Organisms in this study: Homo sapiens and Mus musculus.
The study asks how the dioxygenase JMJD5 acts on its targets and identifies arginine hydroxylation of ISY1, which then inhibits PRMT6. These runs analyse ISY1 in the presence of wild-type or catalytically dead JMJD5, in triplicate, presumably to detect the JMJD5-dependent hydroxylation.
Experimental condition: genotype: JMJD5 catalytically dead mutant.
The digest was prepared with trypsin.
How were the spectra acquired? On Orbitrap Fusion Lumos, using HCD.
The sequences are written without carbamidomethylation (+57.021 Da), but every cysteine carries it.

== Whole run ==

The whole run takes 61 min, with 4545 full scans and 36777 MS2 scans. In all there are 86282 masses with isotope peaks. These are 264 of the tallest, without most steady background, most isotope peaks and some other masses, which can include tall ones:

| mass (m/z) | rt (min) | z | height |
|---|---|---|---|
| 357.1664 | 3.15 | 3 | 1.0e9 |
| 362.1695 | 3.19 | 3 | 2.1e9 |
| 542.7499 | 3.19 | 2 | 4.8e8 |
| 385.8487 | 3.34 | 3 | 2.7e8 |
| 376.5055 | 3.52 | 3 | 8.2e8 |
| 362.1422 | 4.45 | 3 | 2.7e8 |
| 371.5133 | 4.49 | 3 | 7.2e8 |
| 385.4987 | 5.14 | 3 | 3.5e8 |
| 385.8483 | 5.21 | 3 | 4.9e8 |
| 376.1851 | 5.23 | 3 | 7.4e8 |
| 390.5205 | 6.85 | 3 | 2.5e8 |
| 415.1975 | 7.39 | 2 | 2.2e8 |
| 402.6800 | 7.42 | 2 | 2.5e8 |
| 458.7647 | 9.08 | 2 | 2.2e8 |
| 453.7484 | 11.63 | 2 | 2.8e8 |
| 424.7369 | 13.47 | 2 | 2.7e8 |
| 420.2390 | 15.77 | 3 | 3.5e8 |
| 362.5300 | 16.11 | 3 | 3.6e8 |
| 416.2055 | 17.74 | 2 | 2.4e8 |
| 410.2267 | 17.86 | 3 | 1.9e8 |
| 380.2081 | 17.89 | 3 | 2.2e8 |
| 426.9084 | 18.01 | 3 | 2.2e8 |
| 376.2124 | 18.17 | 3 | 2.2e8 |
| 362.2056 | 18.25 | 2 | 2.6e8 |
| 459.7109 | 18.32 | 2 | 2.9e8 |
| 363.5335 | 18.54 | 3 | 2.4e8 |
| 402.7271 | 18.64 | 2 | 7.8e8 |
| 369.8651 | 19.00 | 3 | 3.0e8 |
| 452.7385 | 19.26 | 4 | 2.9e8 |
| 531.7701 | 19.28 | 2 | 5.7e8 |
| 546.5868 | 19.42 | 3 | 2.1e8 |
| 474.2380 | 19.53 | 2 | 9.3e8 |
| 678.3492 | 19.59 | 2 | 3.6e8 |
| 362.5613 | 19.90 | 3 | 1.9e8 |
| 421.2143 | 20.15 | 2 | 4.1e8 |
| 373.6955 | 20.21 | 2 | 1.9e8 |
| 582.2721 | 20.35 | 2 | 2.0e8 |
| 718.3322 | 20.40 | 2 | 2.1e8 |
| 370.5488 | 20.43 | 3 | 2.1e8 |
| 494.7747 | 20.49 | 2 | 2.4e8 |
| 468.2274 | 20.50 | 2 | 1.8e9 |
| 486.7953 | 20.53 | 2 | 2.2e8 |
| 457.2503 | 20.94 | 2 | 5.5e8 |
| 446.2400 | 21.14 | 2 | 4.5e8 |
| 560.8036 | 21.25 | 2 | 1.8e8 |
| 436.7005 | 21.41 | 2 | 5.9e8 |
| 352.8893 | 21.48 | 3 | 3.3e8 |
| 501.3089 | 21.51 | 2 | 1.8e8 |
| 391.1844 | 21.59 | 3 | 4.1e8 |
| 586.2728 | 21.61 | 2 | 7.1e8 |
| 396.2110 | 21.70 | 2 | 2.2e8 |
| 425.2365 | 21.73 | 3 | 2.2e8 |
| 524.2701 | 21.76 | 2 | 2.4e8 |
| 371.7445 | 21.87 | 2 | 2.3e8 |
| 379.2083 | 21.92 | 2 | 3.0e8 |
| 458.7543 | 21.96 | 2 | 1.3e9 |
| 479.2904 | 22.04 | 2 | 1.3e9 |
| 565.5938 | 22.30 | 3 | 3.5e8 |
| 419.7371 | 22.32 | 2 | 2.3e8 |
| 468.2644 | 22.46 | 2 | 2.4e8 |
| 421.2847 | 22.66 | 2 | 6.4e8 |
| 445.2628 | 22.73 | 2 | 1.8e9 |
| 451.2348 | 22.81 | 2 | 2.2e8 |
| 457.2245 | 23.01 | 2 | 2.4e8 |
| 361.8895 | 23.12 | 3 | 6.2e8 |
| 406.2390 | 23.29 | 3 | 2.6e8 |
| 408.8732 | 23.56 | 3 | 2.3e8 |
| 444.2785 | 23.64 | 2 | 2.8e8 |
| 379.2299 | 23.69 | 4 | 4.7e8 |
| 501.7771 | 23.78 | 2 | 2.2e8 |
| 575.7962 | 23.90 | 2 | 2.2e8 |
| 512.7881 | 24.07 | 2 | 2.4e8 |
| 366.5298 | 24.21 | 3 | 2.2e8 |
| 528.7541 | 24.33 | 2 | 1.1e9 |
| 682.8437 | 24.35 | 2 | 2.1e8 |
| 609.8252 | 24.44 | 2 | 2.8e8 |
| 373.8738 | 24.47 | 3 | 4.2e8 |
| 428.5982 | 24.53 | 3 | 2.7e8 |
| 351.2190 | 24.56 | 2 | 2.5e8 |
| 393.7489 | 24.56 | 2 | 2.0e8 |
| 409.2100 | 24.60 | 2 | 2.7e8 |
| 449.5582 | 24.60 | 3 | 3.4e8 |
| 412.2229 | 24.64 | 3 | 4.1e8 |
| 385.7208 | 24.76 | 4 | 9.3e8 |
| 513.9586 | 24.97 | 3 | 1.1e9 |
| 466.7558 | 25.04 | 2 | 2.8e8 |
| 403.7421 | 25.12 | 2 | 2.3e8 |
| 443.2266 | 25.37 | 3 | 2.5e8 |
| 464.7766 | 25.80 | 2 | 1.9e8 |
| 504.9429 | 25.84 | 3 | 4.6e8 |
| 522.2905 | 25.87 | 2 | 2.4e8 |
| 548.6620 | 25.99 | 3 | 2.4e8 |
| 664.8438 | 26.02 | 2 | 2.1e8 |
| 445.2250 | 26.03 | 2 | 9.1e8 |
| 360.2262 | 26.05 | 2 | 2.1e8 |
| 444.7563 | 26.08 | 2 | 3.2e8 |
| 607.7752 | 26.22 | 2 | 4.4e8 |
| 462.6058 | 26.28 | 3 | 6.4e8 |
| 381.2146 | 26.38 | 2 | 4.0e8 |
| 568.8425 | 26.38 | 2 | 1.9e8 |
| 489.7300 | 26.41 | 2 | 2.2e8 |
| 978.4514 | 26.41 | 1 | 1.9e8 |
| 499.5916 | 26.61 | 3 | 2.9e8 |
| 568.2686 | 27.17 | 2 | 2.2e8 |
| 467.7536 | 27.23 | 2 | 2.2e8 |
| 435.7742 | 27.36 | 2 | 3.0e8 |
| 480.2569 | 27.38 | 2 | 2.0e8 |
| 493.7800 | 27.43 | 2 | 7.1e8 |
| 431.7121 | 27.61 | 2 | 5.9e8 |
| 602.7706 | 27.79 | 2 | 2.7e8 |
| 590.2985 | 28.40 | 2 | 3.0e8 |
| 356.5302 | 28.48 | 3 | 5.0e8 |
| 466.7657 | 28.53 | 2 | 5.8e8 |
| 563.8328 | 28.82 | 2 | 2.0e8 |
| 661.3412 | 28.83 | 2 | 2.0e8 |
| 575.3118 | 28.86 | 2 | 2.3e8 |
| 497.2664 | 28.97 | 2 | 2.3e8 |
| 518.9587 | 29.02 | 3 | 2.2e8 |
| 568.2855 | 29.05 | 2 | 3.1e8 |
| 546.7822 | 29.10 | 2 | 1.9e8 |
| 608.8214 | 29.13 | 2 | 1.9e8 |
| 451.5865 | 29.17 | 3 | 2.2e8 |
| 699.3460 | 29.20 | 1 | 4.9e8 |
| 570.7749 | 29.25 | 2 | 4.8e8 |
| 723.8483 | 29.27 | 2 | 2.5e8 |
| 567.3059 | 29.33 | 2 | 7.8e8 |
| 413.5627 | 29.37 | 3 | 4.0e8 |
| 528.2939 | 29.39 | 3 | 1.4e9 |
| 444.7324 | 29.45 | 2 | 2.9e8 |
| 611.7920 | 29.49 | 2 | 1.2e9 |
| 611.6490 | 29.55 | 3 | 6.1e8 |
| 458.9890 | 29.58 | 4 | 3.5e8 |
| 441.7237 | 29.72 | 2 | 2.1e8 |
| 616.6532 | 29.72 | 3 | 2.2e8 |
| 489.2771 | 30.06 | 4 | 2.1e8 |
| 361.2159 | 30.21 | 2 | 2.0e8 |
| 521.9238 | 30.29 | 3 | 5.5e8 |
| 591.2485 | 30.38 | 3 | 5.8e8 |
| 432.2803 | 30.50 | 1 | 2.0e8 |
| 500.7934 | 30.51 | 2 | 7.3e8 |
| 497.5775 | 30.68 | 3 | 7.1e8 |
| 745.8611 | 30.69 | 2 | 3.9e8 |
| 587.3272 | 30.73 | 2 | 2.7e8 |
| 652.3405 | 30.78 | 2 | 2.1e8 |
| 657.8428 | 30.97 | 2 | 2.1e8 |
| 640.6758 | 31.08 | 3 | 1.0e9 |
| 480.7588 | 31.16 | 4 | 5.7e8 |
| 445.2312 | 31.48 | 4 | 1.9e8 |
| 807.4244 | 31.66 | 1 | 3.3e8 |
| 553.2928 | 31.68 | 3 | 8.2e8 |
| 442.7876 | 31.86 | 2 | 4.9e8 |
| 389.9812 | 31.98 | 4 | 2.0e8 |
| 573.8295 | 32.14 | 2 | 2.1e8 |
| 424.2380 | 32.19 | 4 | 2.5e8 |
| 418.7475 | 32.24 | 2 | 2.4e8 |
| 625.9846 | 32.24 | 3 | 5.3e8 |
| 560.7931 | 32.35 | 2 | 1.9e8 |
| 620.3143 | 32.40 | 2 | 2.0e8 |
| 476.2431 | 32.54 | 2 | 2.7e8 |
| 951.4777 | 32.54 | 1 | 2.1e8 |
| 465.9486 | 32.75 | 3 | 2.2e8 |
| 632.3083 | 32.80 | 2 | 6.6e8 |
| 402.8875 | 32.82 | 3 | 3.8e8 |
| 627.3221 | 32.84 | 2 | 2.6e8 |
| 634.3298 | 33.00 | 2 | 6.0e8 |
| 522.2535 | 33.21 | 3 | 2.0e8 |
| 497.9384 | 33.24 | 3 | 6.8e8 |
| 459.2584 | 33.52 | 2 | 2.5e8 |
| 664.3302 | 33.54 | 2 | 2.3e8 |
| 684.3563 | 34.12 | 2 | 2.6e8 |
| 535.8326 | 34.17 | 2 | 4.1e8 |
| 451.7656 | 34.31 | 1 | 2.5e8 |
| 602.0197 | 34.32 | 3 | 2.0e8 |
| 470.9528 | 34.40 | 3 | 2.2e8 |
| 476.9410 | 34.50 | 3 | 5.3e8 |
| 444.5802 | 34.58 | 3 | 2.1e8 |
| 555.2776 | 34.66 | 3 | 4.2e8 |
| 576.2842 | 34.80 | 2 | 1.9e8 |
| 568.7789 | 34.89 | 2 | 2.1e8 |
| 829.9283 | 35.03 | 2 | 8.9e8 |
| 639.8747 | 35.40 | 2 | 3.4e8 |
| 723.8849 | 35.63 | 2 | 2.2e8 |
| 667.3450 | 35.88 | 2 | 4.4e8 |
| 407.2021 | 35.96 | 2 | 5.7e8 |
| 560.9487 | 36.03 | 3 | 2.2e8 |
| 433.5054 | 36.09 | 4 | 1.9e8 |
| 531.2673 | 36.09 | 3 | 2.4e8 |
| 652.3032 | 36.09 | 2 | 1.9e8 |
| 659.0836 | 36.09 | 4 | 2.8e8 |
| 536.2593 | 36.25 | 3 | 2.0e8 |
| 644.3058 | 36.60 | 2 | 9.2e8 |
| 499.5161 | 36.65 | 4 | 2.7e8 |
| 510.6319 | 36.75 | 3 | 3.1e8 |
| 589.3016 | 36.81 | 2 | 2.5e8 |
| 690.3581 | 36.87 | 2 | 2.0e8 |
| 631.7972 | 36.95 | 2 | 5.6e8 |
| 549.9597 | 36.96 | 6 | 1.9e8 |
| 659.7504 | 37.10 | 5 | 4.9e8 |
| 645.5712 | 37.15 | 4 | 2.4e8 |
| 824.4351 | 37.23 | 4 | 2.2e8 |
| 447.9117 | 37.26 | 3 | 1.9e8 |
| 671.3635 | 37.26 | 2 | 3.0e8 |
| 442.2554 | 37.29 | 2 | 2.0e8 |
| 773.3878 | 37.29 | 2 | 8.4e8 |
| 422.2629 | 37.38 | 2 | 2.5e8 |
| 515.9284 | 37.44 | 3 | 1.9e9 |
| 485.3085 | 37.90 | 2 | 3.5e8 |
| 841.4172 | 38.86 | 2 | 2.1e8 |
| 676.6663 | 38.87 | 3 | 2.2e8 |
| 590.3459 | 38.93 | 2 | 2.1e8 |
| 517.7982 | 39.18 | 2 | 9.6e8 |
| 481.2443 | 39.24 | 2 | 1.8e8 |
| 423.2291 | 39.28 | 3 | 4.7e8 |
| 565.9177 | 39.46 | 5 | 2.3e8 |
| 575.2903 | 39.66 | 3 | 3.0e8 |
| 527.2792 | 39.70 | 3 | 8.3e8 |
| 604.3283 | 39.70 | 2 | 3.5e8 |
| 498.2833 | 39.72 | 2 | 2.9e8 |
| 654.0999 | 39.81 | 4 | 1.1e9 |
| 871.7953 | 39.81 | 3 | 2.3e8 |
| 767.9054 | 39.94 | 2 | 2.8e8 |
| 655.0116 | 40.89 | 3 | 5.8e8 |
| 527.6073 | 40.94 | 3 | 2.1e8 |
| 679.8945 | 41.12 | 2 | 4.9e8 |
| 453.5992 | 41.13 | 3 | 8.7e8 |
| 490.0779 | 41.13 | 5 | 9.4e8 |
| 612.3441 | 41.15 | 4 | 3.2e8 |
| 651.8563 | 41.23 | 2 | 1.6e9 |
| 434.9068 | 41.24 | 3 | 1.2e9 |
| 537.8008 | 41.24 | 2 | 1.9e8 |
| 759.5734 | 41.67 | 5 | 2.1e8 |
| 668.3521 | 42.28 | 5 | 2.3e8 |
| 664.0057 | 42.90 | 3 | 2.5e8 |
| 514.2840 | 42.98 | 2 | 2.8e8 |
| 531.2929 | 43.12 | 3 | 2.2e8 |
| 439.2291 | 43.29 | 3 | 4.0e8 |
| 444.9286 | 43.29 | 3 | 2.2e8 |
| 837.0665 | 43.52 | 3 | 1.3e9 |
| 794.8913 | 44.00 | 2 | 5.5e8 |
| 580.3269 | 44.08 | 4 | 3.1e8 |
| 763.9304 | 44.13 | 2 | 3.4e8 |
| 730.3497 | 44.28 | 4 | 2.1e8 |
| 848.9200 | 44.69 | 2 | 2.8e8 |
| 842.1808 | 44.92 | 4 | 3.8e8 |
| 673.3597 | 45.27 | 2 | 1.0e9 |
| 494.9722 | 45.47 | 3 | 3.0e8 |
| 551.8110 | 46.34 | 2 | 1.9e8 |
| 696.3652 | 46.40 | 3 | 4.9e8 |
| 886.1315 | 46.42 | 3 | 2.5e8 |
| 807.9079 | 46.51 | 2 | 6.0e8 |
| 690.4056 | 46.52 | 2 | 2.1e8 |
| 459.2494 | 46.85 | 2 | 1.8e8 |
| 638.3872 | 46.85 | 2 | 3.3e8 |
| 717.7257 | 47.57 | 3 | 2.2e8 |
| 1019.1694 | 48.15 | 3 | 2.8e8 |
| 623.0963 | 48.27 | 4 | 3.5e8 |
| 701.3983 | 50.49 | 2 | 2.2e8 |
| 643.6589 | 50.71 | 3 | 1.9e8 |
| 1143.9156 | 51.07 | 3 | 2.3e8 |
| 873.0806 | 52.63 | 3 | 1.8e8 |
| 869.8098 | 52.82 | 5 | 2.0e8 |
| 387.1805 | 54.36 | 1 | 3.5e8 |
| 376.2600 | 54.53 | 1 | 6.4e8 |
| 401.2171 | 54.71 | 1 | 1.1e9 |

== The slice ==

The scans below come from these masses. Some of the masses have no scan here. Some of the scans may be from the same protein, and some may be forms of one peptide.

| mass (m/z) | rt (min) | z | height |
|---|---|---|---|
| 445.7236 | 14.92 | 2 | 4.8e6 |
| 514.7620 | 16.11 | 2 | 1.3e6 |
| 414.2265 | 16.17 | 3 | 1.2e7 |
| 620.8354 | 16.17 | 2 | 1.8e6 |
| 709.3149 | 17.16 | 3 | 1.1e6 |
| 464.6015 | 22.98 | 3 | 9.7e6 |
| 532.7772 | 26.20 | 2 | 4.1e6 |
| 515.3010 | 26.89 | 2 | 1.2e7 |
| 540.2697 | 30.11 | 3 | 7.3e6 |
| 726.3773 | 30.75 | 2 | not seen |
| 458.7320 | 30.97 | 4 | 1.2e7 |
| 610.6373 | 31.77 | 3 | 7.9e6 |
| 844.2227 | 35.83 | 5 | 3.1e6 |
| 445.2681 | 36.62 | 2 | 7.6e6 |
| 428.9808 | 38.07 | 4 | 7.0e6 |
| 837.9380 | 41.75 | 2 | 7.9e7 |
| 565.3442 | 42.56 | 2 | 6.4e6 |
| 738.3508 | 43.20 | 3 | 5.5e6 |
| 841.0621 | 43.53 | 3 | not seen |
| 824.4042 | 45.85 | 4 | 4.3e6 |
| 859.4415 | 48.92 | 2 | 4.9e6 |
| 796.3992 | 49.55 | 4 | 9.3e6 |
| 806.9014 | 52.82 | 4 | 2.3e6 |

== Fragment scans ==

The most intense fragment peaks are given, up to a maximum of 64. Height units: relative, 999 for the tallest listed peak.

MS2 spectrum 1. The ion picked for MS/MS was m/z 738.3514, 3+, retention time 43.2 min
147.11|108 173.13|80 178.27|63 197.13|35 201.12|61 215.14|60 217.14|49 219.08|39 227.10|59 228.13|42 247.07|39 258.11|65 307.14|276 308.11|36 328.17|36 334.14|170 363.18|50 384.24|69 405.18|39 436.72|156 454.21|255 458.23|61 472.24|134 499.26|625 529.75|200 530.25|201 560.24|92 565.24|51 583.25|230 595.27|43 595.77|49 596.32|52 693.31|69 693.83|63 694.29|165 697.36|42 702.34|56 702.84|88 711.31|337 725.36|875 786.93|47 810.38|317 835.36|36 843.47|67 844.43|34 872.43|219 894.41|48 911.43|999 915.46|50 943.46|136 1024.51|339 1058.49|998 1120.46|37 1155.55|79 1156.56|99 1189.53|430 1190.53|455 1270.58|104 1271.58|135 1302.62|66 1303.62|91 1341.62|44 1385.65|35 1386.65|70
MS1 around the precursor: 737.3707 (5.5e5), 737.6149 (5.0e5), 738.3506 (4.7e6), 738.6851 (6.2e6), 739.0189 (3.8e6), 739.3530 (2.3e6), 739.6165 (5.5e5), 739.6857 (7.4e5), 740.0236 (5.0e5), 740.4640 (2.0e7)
Fragment matches:
- 911.43: y7
- 1058.49: b9
- 725.36: b6
- 499.26: b4
- 1190.53: b10 isotope
- 1189.53: b10
- 1024.51: y8
- 711.31: y5
- 810.38: y6
- 307.14: y2
- 454.21: y3
- 583.25: y4
- 872.43: b7
- 530.25: b9^2+ isotope
- 529.75: b9^2+
- 334.14: internal-FAD
- 694.29: y5-NH3
- 436.72: b7^2+
- 943.46: b8
- 1271.58: y10 isotope
- 472.24: b8^2+
- 147.11: y1
- 1270.58: y10
- 1156.56: y9 isotope
- 560.24: internal-PEFAD
- 1303.62: b11 isotope
- 702.84: b12^2+ isotope
- 173.13: internal-TV-CO
- 1155.55: y9
- 384.24: b3
- 693.31: y5-H2O
- 1302.62: b11
- 258.11: internal-QE
- 201.12: internal-TV
- 458.23: internal-TVQE
- 215.14: internal-IT
- 227.10: internal-PE
- 702.34: b12^2+
- 596.32: b5
- 565.24: y4-H2O
- 363.18: b6^2+
- 915.46: a8
- 595.77: b10^2+ isotope
- 1341.62: y11
- 595.27: b10^2+
- 697.36: a6
- 228.13: internal-QV
- 405.18: internal-QEF
- 219.08: internal-DM-CO
- 247.07: internal-DM
- 308.11: internal-FC
- 1385.65: b12-H2O
- 197.13: internal-IT-H2O
- 844.43: a7
Likeliest peptide: RQVDPEFADMITVQEFCK [99%]
Source protein: Kinesin-like protein KIF23 (KIF23, Q02241)

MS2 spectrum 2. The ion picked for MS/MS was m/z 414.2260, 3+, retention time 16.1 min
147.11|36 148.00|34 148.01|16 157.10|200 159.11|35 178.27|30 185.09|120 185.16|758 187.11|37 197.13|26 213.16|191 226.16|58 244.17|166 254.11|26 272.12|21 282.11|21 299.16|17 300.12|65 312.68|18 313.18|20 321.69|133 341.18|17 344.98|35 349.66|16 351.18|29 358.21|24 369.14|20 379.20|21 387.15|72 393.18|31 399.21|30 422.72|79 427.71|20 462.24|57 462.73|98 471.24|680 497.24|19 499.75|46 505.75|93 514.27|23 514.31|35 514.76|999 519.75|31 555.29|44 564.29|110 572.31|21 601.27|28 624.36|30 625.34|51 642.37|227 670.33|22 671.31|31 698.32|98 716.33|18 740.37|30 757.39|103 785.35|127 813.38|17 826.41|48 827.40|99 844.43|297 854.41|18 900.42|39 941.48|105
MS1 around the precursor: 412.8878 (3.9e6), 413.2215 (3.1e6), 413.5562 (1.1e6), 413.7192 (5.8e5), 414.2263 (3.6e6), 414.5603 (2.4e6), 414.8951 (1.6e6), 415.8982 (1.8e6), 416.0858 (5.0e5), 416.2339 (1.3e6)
Fragment matches:
- 514.76: y9^2+
- 185.16: a2
- 471.24: y8^2+
- 844.43: y7
- 642.37: y5
- 157.10: internal-SP-CO
- 213.16: b2
- 244.17: y2
- 321.69: y5^2+
- 185.09: internal-SP
- 564.29: y10^2+
- 941.48: y8
- 757.39: y6
- 827.40: y7-NH3
- 462.73: y8-NH3^2+
- 698.32: internal-PSDQRN
- 505.75: y9-H2O^2+
- 422.72: y7^2+
- 387.15: internal-SPSD
- 300.12: internal-PSD
- 226.16: y2-H2O
- 462.24: y8-H2O^2+
- 625.34: y5-NH3
- 826.41: y7-H2O
- 555.29: y10-H2O^2+
- 187.11: internal-VS
- 147.11: y1
- 159.11: internal-VS-CO
- 514.31: y4
- 740.37: y6-NH3
- 399.21: internal-QRN
- 254.11: internal-SPS-H2O
- 358.21: y3
- 282.11: internal-PSD-H2O
- 272.12: internal-SPS
- 379.20: y6^2+
- 313.18: y5-NH3^2+
- 341.18: y3-NH3
Likeliest peptide: LVSPSDQRNPK [99%]
Source protein: Tyrosine-protein phosphatase non-receptor type 14 (PTPN14, Q15678)

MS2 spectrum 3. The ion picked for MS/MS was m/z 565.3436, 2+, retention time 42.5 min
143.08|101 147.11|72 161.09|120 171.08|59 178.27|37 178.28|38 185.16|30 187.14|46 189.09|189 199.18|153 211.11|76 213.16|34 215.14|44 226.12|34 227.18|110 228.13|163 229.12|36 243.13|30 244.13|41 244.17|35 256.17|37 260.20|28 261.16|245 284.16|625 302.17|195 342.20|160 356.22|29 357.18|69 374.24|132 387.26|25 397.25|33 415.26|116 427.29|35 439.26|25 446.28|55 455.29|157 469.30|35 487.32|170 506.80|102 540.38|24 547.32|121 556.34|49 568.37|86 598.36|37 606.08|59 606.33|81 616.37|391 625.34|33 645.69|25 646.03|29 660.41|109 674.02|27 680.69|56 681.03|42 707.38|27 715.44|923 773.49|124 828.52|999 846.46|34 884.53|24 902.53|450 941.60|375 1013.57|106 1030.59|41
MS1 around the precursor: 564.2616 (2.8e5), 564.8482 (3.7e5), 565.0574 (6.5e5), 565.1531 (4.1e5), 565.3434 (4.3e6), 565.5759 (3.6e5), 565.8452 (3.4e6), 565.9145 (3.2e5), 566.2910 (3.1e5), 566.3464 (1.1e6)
Fragment matches:
- 828.52: y7
- 715.44: y6
- 284.16: b3-H2O
- 616.37: y5
- 941.60: y8
- 261.16: y2
- 302.17: b3
- 189.09: b2
- 487.32: y4
- 228.13: internal-IN
- 342.20: internal-LVE
- 455.29: internal-ILVE
- 199.18: internal-IL-CO
- 374.24: y3
- 161.09: a2
- 415.26: b4
- 227.18: internal-IL
- 211.11: internal-VE-H2O
- 147.11: y1
- 171.08: b2-H2O
- 556.34: parent-H2O^2+
- 187.14: internal-TI-CO
- 215.14: internal-TI
- 244.13: y2-NH3
- 598.36: y5-H2O
- 229.12: internal-VE
- 427.29: internal-TILV
- 213.16: internal-LV
- 397.25: b4-H2O
- 243.13: internal-EL
- 185.16: internal-LV-CO
- 356.22: internal-ELI
- 387.26: a4
Likeliest peptide: STILVELINK [99%]
Source protein: Tyrosine-protein phosphatase non-receptor type 14 (PTPN14, Q15678)

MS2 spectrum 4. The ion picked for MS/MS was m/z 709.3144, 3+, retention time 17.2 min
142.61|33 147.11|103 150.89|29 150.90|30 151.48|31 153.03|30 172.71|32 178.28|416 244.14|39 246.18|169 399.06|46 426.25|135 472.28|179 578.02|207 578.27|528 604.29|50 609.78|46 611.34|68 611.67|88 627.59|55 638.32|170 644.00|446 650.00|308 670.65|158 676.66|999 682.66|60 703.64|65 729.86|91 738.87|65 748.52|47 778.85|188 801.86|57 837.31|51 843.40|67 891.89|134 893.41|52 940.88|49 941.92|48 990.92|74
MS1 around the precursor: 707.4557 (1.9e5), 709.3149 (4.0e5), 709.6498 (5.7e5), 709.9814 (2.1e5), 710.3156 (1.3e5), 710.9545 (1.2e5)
Fragment matches: -
Likeliest peptide: not identified

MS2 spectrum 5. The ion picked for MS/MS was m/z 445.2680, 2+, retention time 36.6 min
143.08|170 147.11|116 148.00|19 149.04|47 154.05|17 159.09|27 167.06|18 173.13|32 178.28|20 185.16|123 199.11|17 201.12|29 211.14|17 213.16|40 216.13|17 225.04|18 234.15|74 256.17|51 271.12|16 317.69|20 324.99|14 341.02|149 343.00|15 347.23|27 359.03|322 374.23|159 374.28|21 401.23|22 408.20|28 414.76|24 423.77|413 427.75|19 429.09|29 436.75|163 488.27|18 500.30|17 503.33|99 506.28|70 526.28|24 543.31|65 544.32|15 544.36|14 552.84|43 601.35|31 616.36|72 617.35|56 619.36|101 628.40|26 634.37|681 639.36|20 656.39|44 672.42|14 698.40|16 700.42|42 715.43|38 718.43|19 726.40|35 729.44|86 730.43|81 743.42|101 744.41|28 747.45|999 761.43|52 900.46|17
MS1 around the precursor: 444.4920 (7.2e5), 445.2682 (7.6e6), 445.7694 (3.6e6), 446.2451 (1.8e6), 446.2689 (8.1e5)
Fragment matches:
- 747.45: y6
- 634.37: y5
- 143.08: b1
- 436.75: parent-NH3^2+
- 374.23: y6^2+
- 147.11: y1
- 743.42: b6
- 503.33: y4
- 729.44: y6-H2O
- 730.43: y6-NH3
- 234.15: y2
- 616.36: y5-H2O
- 543.31: b4
- 617.35: y5-NH3
- 256.17: b2
- 656.39: b5
- 715.43: a6
- 726.40: b6-NH3
- 173.13: internal-LS-CO
- 201.12: internal-LS
- 347.23: y3
- 628.40: a5
- 526.28: b4-NH3
- 401.23: internal-LMR
- 317.69: y5^2+
- 639.36: b5-NH3
- 488.27: internal-MRLS
- 216.13: y2-H2O
Likeliest peptide: [Carbamyl]-VLMRLSK [85%]
Source protein: Large ribosomal subunit protein eL34 (RPL34, P49207)

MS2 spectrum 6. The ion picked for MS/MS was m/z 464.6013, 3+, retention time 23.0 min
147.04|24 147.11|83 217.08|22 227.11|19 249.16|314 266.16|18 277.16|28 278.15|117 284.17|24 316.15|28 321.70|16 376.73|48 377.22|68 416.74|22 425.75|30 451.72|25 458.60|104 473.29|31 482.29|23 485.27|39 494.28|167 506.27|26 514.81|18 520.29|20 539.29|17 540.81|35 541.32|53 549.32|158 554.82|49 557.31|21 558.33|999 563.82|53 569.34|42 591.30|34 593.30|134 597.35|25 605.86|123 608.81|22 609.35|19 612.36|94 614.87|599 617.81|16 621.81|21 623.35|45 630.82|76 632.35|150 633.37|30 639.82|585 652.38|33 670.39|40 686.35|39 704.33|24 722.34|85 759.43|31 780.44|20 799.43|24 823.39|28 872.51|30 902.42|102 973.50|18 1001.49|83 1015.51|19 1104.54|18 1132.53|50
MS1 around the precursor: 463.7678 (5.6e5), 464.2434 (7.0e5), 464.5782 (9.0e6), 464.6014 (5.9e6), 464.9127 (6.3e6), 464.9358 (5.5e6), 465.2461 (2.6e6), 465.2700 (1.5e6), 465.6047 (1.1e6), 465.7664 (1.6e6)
Fragment matches:
- 558.33: y9^2+
- 614.87: y10^2+
- 249.16: a2
- 549.32: y9-H2O^2+
- 605.86: y10-H2O^2+
- 458.60: parent-H2O^3+
- 612.36: y5
- 147.11: y1
- 541.32: y4
- 554.82: b9^2+
- 623.35: b10^2+
- 759.43: y6
- 633.37: b5
- 872.51: y7
- 277.16: b2
- 284.17: y2
- 780.44: b6
- 520.29: b4
- 514.81: y8^2+
- 266.16: y2-H2O
Likeliest peptide: YISRLFATRHK [99%]
Source protein: Tyrosine-protein phosphatase non-receptor type 14 (PTPN14, Q15678)
Probable co-eluting peptide: LPRTTTESEVMK (3+, m/z 464.58): y2 278.15, y3 377.22, y4 506.27, b5 569.34, y5 593.30, b6 670.39, y6 722.34, b7 799.43, y7 823.39, b9 1015.51

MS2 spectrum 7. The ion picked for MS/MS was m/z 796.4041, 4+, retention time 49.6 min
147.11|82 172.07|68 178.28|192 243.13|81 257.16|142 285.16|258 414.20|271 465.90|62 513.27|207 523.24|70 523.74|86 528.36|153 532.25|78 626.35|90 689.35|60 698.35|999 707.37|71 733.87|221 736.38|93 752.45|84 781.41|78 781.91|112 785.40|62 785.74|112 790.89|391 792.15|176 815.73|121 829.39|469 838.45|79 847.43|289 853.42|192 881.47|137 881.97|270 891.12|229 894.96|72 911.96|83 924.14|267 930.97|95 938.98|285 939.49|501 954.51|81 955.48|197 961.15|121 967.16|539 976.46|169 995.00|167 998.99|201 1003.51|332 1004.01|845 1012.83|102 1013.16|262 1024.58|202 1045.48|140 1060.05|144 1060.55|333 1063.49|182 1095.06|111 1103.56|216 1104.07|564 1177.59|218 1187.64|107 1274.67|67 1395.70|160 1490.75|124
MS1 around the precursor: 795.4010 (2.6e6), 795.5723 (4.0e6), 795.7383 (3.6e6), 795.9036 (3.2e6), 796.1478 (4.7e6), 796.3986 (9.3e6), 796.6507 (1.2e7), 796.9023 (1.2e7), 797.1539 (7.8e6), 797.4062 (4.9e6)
Fragment matches:
- 698.35: b6
- 1004.01: y16^2+ isotope
- 1104.07: y18^2+ isotope
- 939.49: y15^2+ isotope
- 829.39: b7
- 1060.55: y17^2+ isotope
- 1003.51: y16^2+
- 938.98: y15^2+
- 881.97: y14^2+ isotope
- 285.16: b5^2+
- 1103.56: y18^2+
- 1063.49: b9
- 976.46: b8
- 1060.05: y17^2+
- 1045.48: b9-H2O
- 881.47: y14^2+
- 781.91: y12^2+ isotope
- 1095.06: y18-NH3^2+
- 523.74: b9-H2O^2+ isotope
- 147.11: y1
- 532.25: b9^2+
- 781.41: y12^2+
- 523.24: b9-H2O^2+
Likeliest peptide: ERPVSEMFSLEDSIIEREMMIRNLEK via the M+1 peak [90%]
Source protein: Tyrosine-protein phosphatase non-receptor type 14 (PTPN14, Q15678)

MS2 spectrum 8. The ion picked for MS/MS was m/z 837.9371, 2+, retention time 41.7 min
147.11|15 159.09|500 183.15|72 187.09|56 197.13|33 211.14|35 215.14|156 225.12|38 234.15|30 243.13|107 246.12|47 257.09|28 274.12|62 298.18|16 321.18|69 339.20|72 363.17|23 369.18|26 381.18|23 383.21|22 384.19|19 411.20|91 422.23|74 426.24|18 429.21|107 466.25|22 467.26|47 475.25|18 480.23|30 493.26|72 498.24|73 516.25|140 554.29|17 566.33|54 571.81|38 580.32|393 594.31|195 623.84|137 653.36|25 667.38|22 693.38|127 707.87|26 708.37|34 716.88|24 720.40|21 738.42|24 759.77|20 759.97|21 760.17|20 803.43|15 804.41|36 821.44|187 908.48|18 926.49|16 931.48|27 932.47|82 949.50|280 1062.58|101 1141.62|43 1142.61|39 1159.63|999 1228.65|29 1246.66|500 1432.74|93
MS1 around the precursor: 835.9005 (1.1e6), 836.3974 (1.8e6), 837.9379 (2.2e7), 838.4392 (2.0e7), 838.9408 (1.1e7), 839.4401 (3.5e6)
Fragment matches:
- 1159.63: y11
- 1246.66: y12
- 159.09: imm. W
- 580.32: y11^2+
- 949.50: y9
- 594.31: y6
- 821.44: y8
- 215.14: a2
- 516.25: b4
- 623.84: y12^2+
- 693.38: y7
- 429.21: b3
- 243.13: b2
- 1062.58: y10
- 1432.74: y13
- 411.20: b3-H2O
- 932.47: y9-NH3
- 422.23: y4
- 498.24: b4-H2O
- 183.15: internal-PI-CO
- 493.26: y5
- 339.20: internal-PIQ
- 321.18: y3
- 274.12: internal-WS
- 566.33: internal-PIQQV
- 246.12: internal-WS-CO
- 467.26: internal-PIQQ
- 1141.62: y11-H2O
- 1142.61: y11-NH3
- 225.12: b2-H2O
- 571.81: y11-NH3^2+
- 804.41: y8-NH3
- 211.14: internal-PI
- 708.37: b6-H2O
- 234.15: y2
- 1228.65: y12-H2O
- 931.48: y9-H2O
- 707.87: y13-H2O^2+
- 716.88: y13^2+
- 667.38: internal-PIQQVT
- 466.25: y9-H2O^2+
- 426.24: internal-SPIQ
- 475.25: y9^2+
- 298.18: internal-SPI
- 803.43: y8-H2O
- 147.11: y1
Likeliest peptide: ELWSPIQQVTATSSK [99%]
Source protein: MRN complex-interacting protein (MRNIP, Q6NTE8)

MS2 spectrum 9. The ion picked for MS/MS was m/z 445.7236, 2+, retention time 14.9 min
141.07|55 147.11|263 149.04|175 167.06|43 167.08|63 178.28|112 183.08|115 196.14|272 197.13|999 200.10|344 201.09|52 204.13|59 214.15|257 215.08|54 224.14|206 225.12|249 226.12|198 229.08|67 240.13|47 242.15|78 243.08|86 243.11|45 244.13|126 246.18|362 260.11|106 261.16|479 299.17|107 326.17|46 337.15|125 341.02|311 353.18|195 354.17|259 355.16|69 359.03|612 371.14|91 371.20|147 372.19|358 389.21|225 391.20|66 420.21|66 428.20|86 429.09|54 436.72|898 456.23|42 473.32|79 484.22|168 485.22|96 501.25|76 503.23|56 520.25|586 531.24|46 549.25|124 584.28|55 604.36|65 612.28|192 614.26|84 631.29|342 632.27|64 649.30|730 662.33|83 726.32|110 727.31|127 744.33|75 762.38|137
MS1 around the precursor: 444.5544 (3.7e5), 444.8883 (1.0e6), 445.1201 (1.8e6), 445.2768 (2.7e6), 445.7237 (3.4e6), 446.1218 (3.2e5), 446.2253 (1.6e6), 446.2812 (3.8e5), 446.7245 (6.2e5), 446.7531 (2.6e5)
Fragment matches:
- 436.72: parent-H2O^2+
- 649.30: y5
- 520.25: y4
- 261.16: y2
- 372.19: y3-NH3
- 631.29: y5-H2O
- 147.11: y1
- 354.17: b3-NH3
- 214.15: a2
- 225.12: b2-NH3
- 389.21: y3
- 224.14: b2-H2O
- 353.18: b3-H2O
- 612.28: b5-H2O
- 484.22: b4-H2O
- 371.20: y3-H2O
- 762.38: y6
- 727.31: b6-NH3
- 244.13: y2-NH3
- 726.32: b6-H2O
- 260.11: internal-MQ
- 242.15: b2
- 744.33: b6
- 632.27: y5-NH3
- 503.23: y4-NH3
- 243.11: internal-QN
Likeliest peptide: QLEMQNK [99%]
Source protein: Kinesin-like protein KIF23 (KIF23, Q02241)

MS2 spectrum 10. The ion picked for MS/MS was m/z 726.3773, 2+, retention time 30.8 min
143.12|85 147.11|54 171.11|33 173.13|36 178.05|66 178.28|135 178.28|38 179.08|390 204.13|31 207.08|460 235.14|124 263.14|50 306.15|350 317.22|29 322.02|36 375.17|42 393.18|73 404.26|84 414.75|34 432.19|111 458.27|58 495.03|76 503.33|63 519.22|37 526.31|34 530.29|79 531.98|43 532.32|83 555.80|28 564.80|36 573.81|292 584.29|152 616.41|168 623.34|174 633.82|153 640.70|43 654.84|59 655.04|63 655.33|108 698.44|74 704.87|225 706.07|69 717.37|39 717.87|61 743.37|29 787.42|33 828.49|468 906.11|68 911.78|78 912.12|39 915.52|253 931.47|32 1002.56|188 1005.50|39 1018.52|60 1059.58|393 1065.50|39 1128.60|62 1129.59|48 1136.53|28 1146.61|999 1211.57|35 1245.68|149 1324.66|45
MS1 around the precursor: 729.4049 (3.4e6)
Fragment matches:
- 1146.61: y11
- 828.49: y7
- 207.08: b1
- 1059.58: y10
- 179.08: a1
- 306.15: b2
- 573.81: y11^2+
- 915.52: y8
- 1002.56: y9
- 623.34: y12^2+
- 616.41: y5
- 1245.68: y12
- 432.19: b4-H2O
- 404.26: y3
- 530.29: y10^2+
- 393.18: b3
- 503.33: y4
- 1128.60: y11-H2O
- 717.87: parent-NH3^2+
- 458.27: y8^2+
- 147.11: y1
- 1129.59: y11-NH3
- 375.17: b3-H2O
- 717.37: parent-H2O^2+
- 519.22: b5-H2O
- 564.80: y11-H2O^2+
- 414.75: y7^2+
Likeliest peptide: [Carbamyl]-YVSGSSPDLVTRK [80%]
Source protein: Tyrosine-protein phosphatase non-receptor type 14 (PTPN14, Q15678), if the peptide is right

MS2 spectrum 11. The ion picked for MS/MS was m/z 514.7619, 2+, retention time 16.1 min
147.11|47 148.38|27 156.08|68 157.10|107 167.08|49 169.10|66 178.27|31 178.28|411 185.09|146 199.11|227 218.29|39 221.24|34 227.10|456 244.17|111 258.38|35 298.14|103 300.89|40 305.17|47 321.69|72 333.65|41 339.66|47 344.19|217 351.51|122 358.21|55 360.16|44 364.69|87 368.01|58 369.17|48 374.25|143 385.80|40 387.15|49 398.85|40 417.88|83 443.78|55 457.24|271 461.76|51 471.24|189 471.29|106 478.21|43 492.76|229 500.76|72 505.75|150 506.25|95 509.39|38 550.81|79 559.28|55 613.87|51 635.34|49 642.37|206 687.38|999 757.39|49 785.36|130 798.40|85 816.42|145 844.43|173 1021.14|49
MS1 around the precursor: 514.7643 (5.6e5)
Relative to scan 2, the neutral mass is about 212.15 Da lighter. Recurring here: scan 2's y1, y2, y3, y5, y5^2+, y7 and y8^2+.
Fragment matches:
- 642.37: y5
- 471.24: y8^2+
- 844.43: y7
- 505.75: parent-H2O^2+
- 185.09: b2
- 785.36: b7
- 244.17: y2
- 157.10: a2
- 506.25: parent-NH3^2+
- 321.69: y5^2+
- 358.21: y3
- 167.08: b2-H2O
- 387.15: b4
- 147.11: y1
Likeliest peptide: SPSDQRNPK [99%]
Source protein: Tyrosine-protein phosphatase non-receptor type 14 (PTPN14, Q15678)

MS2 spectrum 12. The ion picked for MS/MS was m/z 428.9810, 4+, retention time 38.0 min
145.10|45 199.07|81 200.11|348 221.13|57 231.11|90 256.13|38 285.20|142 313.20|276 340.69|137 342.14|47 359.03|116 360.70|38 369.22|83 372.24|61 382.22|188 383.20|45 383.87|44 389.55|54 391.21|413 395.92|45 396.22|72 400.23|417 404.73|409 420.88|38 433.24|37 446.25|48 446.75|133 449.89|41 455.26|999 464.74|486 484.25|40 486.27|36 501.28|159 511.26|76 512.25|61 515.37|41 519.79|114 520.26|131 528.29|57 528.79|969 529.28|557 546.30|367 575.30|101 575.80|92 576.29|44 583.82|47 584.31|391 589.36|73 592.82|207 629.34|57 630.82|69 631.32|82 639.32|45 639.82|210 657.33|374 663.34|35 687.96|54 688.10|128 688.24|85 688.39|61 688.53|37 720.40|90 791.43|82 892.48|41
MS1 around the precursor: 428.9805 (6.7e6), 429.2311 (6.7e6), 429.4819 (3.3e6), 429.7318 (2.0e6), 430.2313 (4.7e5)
Fragment matches: -
Likeliest peptide: no confident match

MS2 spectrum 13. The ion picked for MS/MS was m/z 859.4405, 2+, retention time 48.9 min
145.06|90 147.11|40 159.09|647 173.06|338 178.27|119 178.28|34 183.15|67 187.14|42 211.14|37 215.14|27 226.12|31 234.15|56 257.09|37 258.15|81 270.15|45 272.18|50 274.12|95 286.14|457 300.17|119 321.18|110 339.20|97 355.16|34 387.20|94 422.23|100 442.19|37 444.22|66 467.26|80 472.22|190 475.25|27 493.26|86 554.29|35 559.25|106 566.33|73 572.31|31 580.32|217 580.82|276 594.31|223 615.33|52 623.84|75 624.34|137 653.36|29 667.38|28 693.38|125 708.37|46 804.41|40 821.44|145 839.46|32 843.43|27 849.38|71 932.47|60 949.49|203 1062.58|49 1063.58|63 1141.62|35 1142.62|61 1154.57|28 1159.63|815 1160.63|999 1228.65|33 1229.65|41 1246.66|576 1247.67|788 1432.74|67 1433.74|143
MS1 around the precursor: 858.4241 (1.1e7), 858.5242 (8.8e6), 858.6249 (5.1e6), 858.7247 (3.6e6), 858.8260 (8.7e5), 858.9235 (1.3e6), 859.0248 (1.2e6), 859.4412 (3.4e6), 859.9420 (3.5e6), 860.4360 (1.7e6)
Relative to scan 8, the neutral mass is about 43.01 Da heavier. Shared peaks include that scan's y9, y9^2+, y10, y11, y11^2+, y12, y12^2+ and y13. Shifted by that mass: that scan's b2 to 286.14, b3 to 472.22, b4 to 559.25.
Fragment matches:
- 1160.63: y11 isotope
- 1159.63: y11
- 1247.67: y12 isotope
- 159.09: imm. W
- 1246.66: y12
- 286.14: b2
- 173.06: b1
- 580.82: y11^2+ isotope
- 594.31: y6
- 580.32: y11^2+
- 949.49: y9
- 472.22: b3
- 821.44: y8
- 693.38: y7
- 300.17: internal-LW
- 321.18: y3
- 559.25: b4
- 422.23: y4
- 339.20: internal-PIQ
- 274.12: internal-WS
- 387.20: internal-LWS
- 145.06: a1
- 493.26: y5
- 258.15: a2
- 467.26: internal-PIQQ
- 623.84: y12^2+
- 566.33: internal-PIQQV
- 183.15: internal-PI-CO
- 1432.74: y13
- 444.22: a3
- 1063.58: y10 isotope
- 932.47: y9-NH3
- 234.15: y2
- 272.18: internal-LW-CO
- 1062.58: y10
- 1229.65: y12-NH3
- 147.11: y1
- 804.41: y8-NH3
- 211.14: internal-PI
- 1141.62: y11-H2O
- 1228.65: y12-H2O
- 667.38: internal-PIQQVT
- 475.25: y9^2+
Likeliest peptide: [Carbamyl]-ELWSPIQQVTATSSK [90%]
Source protein: MRN complex-interacting protein (MRNIP, Q6NTE8)

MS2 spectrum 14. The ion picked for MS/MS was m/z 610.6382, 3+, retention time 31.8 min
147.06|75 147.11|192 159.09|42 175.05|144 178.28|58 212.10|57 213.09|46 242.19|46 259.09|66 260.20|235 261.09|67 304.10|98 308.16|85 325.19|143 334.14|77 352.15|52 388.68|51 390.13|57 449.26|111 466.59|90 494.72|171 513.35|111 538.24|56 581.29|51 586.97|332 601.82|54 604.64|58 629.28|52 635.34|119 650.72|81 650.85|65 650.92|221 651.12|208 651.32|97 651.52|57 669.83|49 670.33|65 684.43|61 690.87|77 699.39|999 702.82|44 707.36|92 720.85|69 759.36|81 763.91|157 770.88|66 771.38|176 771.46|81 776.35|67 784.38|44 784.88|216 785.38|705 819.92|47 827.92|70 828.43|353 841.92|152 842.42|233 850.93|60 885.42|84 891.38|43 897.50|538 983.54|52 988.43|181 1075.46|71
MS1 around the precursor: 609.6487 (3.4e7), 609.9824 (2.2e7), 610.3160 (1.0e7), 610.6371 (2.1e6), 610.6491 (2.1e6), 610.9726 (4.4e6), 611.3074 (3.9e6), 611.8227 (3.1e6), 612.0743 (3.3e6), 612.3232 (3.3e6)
Fragment matches:
- 699.39: y12^2+
- 828.43: y14^2+
- 147.11: y1
- 763.91: y13^2+
- 175.05: b1
- 513.35: y4
- 304.10: b2
- 466.59: y12^3+
- 690.87: y12-NH3^2+
- 147.06: a1
- 650.85: y11^2+
- 819.92: y14-NH3^2+
Likeliest peptide: [Carbamyl]-MEEPGPRFSQDLPRK [40%]
Source protein: MRN complex-interacting protein (MRNIP, Q6NTE8), if the peptide is right

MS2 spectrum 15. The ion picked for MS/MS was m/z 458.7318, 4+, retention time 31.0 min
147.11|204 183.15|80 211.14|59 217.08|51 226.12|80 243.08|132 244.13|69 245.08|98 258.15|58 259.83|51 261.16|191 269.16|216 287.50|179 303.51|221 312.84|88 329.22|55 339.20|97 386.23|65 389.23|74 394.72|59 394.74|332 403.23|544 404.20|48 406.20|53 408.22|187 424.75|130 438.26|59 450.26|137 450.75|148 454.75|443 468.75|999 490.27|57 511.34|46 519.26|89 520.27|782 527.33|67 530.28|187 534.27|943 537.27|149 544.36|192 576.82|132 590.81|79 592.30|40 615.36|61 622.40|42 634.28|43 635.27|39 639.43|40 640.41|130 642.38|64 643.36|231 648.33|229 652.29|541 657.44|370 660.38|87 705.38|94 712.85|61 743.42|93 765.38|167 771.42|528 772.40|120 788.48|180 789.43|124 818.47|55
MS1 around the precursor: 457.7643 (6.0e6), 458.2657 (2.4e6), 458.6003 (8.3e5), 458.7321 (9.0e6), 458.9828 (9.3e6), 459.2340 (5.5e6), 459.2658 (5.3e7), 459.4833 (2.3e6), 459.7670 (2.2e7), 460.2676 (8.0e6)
Fragment matches:
- 468.75: b7^2+
- 534.27: b8^2+
- 403.23: b6^2+
- 652.29: y5
- 648.33: b10^2+
- 269.16: b6^3+
- 147.11: y1
- 261.16: y2
- 408.22: y3
- 765.38: y6
- 537.27: y4
- 245.08: internal-DE
- 339.20: b5^2+
- 519.26: y4-H2O
- 312.84: b7^3+
- 590.81: b9^2+
- 244.13: y2-NH3
- 712.85: b11^2+
- 394.72: b6-NH3^2+
- 217.08: internal-DE-CO
- 634.28: y5-H2O
- 635.27: y5-NH3
Likeliest peptide: RHNLRQMMIDEFNK [99%]
Source protein: Kinesin-like protein KIF23 (KIF23, Q02241)

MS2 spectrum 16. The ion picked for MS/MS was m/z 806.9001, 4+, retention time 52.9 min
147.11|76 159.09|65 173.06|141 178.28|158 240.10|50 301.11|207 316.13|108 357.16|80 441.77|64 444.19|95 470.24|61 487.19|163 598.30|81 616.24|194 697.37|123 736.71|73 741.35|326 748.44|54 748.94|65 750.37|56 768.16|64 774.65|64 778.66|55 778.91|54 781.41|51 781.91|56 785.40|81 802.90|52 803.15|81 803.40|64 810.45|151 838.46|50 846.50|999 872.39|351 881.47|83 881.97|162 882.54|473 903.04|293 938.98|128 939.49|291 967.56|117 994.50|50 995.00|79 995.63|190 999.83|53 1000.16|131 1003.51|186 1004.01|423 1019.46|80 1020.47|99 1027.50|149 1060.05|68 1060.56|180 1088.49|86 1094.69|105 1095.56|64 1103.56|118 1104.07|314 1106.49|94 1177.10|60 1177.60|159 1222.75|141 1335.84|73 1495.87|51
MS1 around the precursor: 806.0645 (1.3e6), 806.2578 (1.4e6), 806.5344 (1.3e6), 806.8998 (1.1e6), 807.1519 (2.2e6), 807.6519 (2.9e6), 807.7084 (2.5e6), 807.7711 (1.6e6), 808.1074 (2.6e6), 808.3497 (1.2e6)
Fragment matches: -
Likeliest peptide: unassigned

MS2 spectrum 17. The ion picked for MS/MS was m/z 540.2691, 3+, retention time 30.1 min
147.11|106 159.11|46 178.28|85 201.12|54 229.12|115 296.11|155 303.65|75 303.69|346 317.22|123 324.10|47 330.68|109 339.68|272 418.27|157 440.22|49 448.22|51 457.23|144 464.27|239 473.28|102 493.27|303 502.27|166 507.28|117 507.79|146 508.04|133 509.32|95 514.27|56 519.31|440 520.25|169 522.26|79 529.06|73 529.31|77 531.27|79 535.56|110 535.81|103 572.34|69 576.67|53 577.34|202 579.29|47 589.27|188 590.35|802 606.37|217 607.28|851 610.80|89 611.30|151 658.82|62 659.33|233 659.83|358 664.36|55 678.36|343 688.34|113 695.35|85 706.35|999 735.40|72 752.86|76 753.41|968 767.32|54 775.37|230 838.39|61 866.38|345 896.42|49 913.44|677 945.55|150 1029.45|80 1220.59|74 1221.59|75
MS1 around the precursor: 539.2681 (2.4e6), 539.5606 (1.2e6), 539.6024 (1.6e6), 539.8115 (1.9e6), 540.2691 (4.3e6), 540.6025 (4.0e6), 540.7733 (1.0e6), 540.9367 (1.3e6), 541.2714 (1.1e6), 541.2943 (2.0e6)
Fragment matches:
- 706.35: b6
- 753.41: y7
- 607.28: b5
- 590.35: y6
- 913.44: y8
- 519.31: y5
- 866.38: b7
- 678.36: a6
- 589.27: b5-H2O
- 520.25: b4
- 418.27: y4
- 296.11: internal-CY-CO
- 457.23: y8^2+
- 317.22: y3
- 688.34: b6-H2O
- 147.11: y1
- 1029.45: b8
- 735.40: y7-H2O
- 572.34: y6-H2O
- 838.39: a7
- 201.12: y4-NH3^2+
- 448.22: y8-H2O^2+
- 896.42: y8-NH3
- 579.29: a5
- 324.10: internal-CY
- 159.11: y3^2+
Likeliest peptide: FRTDSVCYATTGLK [99%]
Source protein: Tyrosine-protein phosphatase non-receptor type 14 (PTPN14, Q15678)

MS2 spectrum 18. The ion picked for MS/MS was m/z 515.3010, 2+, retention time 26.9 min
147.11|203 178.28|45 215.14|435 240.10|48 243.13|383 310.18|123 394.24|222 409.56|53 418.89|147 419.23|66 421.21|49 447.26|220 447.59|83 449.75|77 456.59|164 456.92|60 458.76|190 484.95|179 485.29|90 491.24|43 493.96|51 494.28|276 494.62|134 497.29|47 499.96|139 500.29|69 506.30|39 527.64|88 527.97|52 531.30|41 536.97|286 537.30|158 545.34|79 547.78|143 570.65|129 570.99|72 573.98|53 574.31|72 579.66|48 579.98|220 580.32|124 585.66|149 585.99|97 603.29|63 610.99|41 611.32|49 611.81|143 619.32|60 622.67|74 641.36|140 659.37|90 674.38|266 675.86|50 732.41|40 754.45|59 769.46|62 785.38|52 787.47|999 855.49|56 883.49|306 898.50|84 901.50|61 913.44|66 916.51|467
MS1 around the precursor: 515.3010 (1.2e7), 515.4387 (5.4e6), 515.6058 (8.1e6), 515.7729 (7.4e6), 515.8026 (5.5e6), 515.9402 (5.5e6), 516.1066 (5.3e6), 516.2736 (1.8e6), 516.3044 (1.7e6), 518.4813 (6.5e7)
Fragment matches:
- 787.47: y6
- 916.51: y7
- 215.14: a2
- 243.13: b2
- 883.49: b7
- 674.38: y5
- 394.24: y6^2+
- 147.11: y1
- 458.76: y7^2+
- 641.36: b5
- 898.50: y7-H2O
- 545.34: y4
- 449.75: y7-H2O^2+
- 769.46: y6-H2O
- 754.45: b6
- 855.49: a7
- 506.30: parent-H2O^2+
Likeliest peptide: LEIERLEK [99%]
Source protein: Kinesin-like protein KIF23 (KIF23, Q02241)

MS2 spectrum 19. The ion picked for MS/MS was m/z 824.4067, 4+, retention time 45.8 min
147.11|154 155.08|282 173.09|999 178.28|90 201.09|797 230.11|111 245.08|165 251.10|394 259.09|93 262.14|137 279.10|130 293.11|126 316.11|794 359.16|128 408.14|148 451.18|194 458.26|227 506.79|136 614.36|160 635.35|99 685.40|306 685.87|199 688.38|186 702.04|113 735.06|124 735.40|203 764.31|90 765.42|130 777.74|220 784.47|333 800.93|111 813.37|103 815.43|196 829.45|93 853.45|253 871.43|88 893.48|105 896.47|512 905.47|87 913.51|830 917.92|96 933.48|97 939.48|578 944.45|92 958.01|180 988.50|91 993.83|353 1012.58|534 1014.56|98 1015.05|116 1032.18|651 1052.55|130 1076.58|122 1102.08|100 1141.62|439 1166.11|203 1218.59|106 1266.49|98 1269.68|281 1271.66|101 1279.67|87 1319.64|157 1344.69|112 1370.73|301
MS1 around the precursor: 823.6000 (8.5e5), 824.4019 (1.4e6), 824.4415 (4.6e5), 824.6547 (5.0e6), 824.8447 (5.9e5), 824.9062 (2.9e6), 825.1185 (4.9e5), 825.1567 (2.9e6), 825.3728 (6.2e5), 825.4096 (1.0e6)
Fragment matches:
- 173.09: a2
- 913.51: y8
- 201.09: b2
- 316.11: b3
- 1032.18: y26^3+
- 939.48: y24^3+
- 1012.58: y9
- 896.47: y23^3+
- 1141.62: y10
- 251.10: internal-DY-CO
- 993.83: y25^3+
- 784.47: y7
- 685.40: y6
- 1370.73: y12
- 1269.68: y11
- 853.45: y22^3+
- 458.26: y4
- 777.74: y20^3+
- 1166.11: y20^2+
- 735.40: y13^2+
- 685.87: y12^2+
- 815.43: y21^3+
- 245.08: internal-ED
- 614.36: y5
- 147.11: y1
- 408.14: internal-EDY
- 262.14: y2
- 506.79: y9^2+
- 279.10: internal-DY
- 1052.55: y18^2+
- 359.16: internal-TQE
- 293.11: internal-YE
- 735.06: y19^3+
- 702.04: y18^3+
- 230.11: internal-TQ
- 813.37: b13^2+
- 1102.08: y19^2+
- 635.35: y11^2+
- 259.09: internal-EE
- 1279.67: y22^2+
Likeliest peptide: AEDYEENLQVMRFAEVTQEVEVARPVDK [99%]
Source protein: Kinesin-like protein KIF23 (KIF23, Q02241)

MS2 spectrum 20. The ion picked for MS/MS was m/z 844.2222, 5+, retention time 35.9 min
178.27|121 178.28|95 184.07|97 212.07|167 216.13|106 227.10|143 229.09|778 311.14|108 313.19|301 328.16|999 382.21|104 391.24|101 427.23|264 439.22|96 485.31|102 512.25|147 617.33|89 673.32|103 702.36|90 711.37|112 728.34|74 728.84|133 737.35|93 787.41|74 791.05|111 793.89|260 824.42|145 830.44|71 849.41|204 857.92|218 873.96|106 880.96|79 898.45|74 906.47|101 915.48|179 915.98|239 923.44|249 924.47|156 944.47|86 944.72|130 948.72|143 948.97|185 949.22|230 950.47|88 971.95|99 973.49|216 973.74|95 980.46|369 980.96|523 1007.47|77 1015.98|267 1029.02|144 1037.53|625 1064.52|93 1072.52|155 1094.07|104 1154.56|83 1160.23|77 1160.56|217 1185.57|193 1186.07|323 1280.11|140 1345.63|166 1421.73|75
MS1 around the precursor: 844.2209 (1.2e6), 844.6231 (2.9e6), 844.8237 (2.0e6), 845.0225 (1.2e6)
Fragment matches:
- 328.16: b3
- 229.09: b2
- 1037.53: b21^2+
- 980.96: y17^2+ isotope
- 980.46: y17^2+
- 1186.07: y21^2+ isotope
- 313.19: internal-NVV
- 1015.98: y18^2+
- 427.23: b4
- 793.89: y14^2+
- 923.44: y16^2+
- 915.98: b19-NH3^2+
- 857.92: y15^2+
- 1160.56: y33^3+ isotope
- 849.41: y15-NH3^2+
- 1185.57: y21^2+
- 915.48: b27^3+
- 212.07: b2-NH3
- 1345.63: y12
- 1072.52: y19^2+
- 1029.02: b21-NH3^2+
- 227.10: internal-PE
- 728.84: y13-NH3^2+
- 311.14: b3-NH3
- 216.13: internal-SK
- 873.96: b18^2+
- 1094.07: b22^2+
- 673.32: y12^2+
- 391.24: y3
- 971.95: y17-NH3^2+
- 1064.52: y9
- 737.35: y13^2+
- 950.47: y8
- 1007.47: y18-NH3^2+
- 1160.23: y33^3+
- 728.34: y13-H2O^2+
- 787.41: y7
- 830.44: b17^2+
Likeliest peptide: NNVVPSKPGASAISHTVSTPELANMQLQGSHNYSTAHMLK [90%]
Source protein: Tyrosine-protein phosphatase non-receptor type 14 (PTPN14, Q15678)

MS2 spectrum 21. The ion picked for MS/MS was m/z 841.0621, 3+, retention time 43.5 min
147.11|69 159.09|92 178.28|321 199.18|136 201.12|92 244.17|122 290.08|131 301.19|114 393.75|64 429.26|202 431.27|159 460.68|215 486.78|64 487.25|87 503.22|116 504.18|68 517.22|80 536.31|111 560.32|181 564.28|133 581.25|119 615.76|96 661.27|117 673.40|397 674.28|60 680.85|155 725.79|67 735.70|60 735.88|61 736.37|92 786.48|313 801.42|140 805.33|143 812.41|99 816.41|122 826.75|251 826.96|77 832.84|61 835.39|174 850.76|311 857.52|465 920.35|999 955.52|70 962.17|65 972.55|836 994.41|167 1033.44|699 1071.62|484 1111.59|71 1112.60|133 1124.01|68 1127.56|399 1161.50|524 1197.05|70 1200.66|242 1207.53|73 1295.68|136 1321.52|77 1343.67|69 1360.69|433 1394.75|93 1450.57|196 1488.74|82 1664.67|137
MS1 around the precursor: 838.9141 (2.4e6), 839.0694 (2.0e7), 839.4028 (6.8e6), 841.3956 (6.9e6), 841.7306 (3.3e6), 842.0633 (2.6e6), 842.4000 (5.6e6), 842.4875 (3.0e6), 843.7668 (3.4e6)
Fragment matches:
- 920.35: b8
- 972.55: y8
- 1033.44: b9
- 1161.50: b10
- 1071.62: y9
- 857.52: y7
- 1360.69: y11
- 673.40: y5
- 786.48: y6
- 1200.66: y10
- 460.68: b8^2+
- 429.26: y7^2+
- 1450.57: b12
- 560.32: y4
- 835.39: parent-NH3^3+
- 431.27: y3
- 680.85: y11^2+
- 805.33: b7
- 801.42: y13^2+
- 1664.67: b14
- 290.08: internal-CE
- 581.25: b10^2+
- 661.27: b11^2+
- 536.31: y9^2+
- 736.37: y12-H2O^2+ isotope
- 1488.74: y12
- 517.22: b9^2+
- 1321.52: b11
- 955.52: y8-NH3
- 1343.67: y11-NH3
- 147.11: y1
- 504.18: internal-CEVD
- 1124.01: b19^2+
- 725.79: b12^2+
- 486.78: y8^2+
- 393.75: y6^2+
- 832.84: b14^2+
- 735.88: y12-H2O^2+
- 674.28: b6
- 735.70: y18^3+
Likeliest peptide: SNDRNSMDIQCEVDALLERQK [99%]
Source protein: Kinesin-like protein KIF23 (KIF23, Q02241)

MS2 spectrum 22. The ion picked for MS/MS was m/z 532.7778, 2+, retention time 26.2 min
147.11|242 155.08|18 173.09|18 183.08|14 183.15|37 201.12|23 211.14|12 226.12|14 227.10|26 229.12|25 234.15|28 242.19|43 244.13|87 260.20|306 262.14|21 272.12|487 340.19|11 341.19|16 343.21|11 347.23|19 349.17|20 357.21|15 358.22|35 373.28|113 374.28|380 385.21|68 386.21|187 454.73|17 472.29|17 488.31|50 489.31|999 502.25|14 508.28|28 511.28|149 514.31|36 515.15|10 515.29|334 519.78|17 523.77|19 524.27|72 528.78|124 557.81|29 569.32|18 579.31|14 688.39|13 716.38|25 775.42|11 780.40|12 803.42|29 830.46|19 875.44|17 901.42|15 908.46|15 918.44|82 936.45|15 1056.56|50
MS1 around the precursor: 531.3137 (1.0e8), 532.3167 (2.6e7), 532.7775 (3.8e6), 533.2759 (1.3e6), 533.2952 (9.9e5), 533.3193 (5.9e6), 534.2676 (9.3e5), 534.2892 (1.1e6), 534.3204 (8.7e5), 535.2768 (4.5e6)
Fragment matches:
- 147.11: y1
- 244.13: y2-H2O
- 918.44: b7
- 524.27: parent-NH3^2+
- 803.42: b6
- 716.38: b5
- 262.14: y2
- 349.17: y3
- 523.77: parent-H2O^2+
- 569.32: b4
- 454.73: y7^2+
- 901.42: b7-NH3
- 908.46: y7
- 688.39: a5
- 780.40: y6
- 775.42: a6
Likeliest peptide: [Carbamyl]-LQRQFSDK [40%]
Source protein: Kinesin-like protein KIF23 (KIF23, Q02241), if the peptide is right

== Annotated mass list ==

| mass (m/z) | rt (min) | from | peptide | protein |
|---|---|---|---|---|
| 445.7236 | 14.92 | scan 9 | QLEMQNK | KIF23 |
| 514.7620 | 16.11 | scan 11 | SPSDQRNPK | PTPN14 |
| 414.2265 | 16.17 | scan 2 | LVSPSDQRNPK | PTPN14 |
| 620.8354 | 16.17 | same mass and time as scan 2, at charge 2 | LVSPSDQRNPK | PTPN14 |
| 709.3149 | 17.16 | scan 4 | no label | - |
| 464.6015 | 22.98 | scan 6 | YISRLFATRHK | PTPN14 |
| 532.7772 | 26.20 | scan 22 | [Carbamyl]-LQRQFSDK (only a guess) | KIF23, if the peptide is right |
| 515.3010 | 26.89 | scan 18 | LEIERLEK | KIF23 |
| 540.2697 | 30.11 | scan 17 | FRTDSVCYATTGLK | PTPN14 |
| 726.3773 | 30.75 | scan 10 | [Carbamyl]-YVSGSSPDLVTRK (uncertain) | PTPN14, if the peptide is right |
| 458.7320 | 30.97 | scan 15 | RHNLRQMMIDEFNK | KIF23 |
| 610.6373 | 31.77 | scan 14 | [Carbamyl]-MEEPGPRFSQDLPRK (only a guess) | MRNIP, if the peptide is right |
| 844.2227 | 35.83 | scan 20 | NNVVPSKPGASAISHTVSTPELANMQLQGSHNYSTAHMLK | PTPN14 |
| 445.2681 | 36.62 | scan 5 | [Carbamyl]-VLMRLSK | RPL34 |
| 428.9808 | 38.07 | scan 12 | no label | - |
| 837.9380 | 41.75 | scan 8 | ELWSPIQQVTATSSK | MRNIP |
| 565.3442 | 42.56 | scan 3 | STILVELINK | PTPN14 |
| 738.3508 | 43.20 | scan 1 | RQVDPEFADMITVQEFCK | KIF23 |
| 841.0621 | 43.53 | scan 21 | SNDRNSMDIQCEVDALLERQK | KIF23 |
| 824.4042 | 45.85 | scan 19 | AEDYEENLQVMRFAEVTQEVEVARPVDK | KIF23 |
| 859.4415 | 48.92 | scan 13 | [Carbamyl]-ELWSPIQQVTATSSK | MRNIP |
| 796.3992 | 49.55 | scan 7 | ERPVSEMFSLEDSIIEREMMIRNLEK via the M+1 peak | PTPN14 |
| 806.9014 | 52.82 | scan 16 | no label | - |

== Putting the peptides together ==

- Scans 1, 9, 15, 18, 19 and 21: 6 peptides of Kinesin-like protein KIF23 (KIF23, Q02241). These scans cover residues 155-175, 189-206, 417-444, 504-517, 556-563 and 637-643 of its 960 residues. Scan 22 may belong here too.
- Scans 2, 3, 6, 7, 11, 17 and 20: 7 peptides of Tyrosine-protein phosphatase non-receptor type 14 (PTPN14, Q15678). These scans cover residues 265-274, 290-300, 510-560, 827-852 and 1044-1057 of its 1187 residues. Scan 10 may belong here too.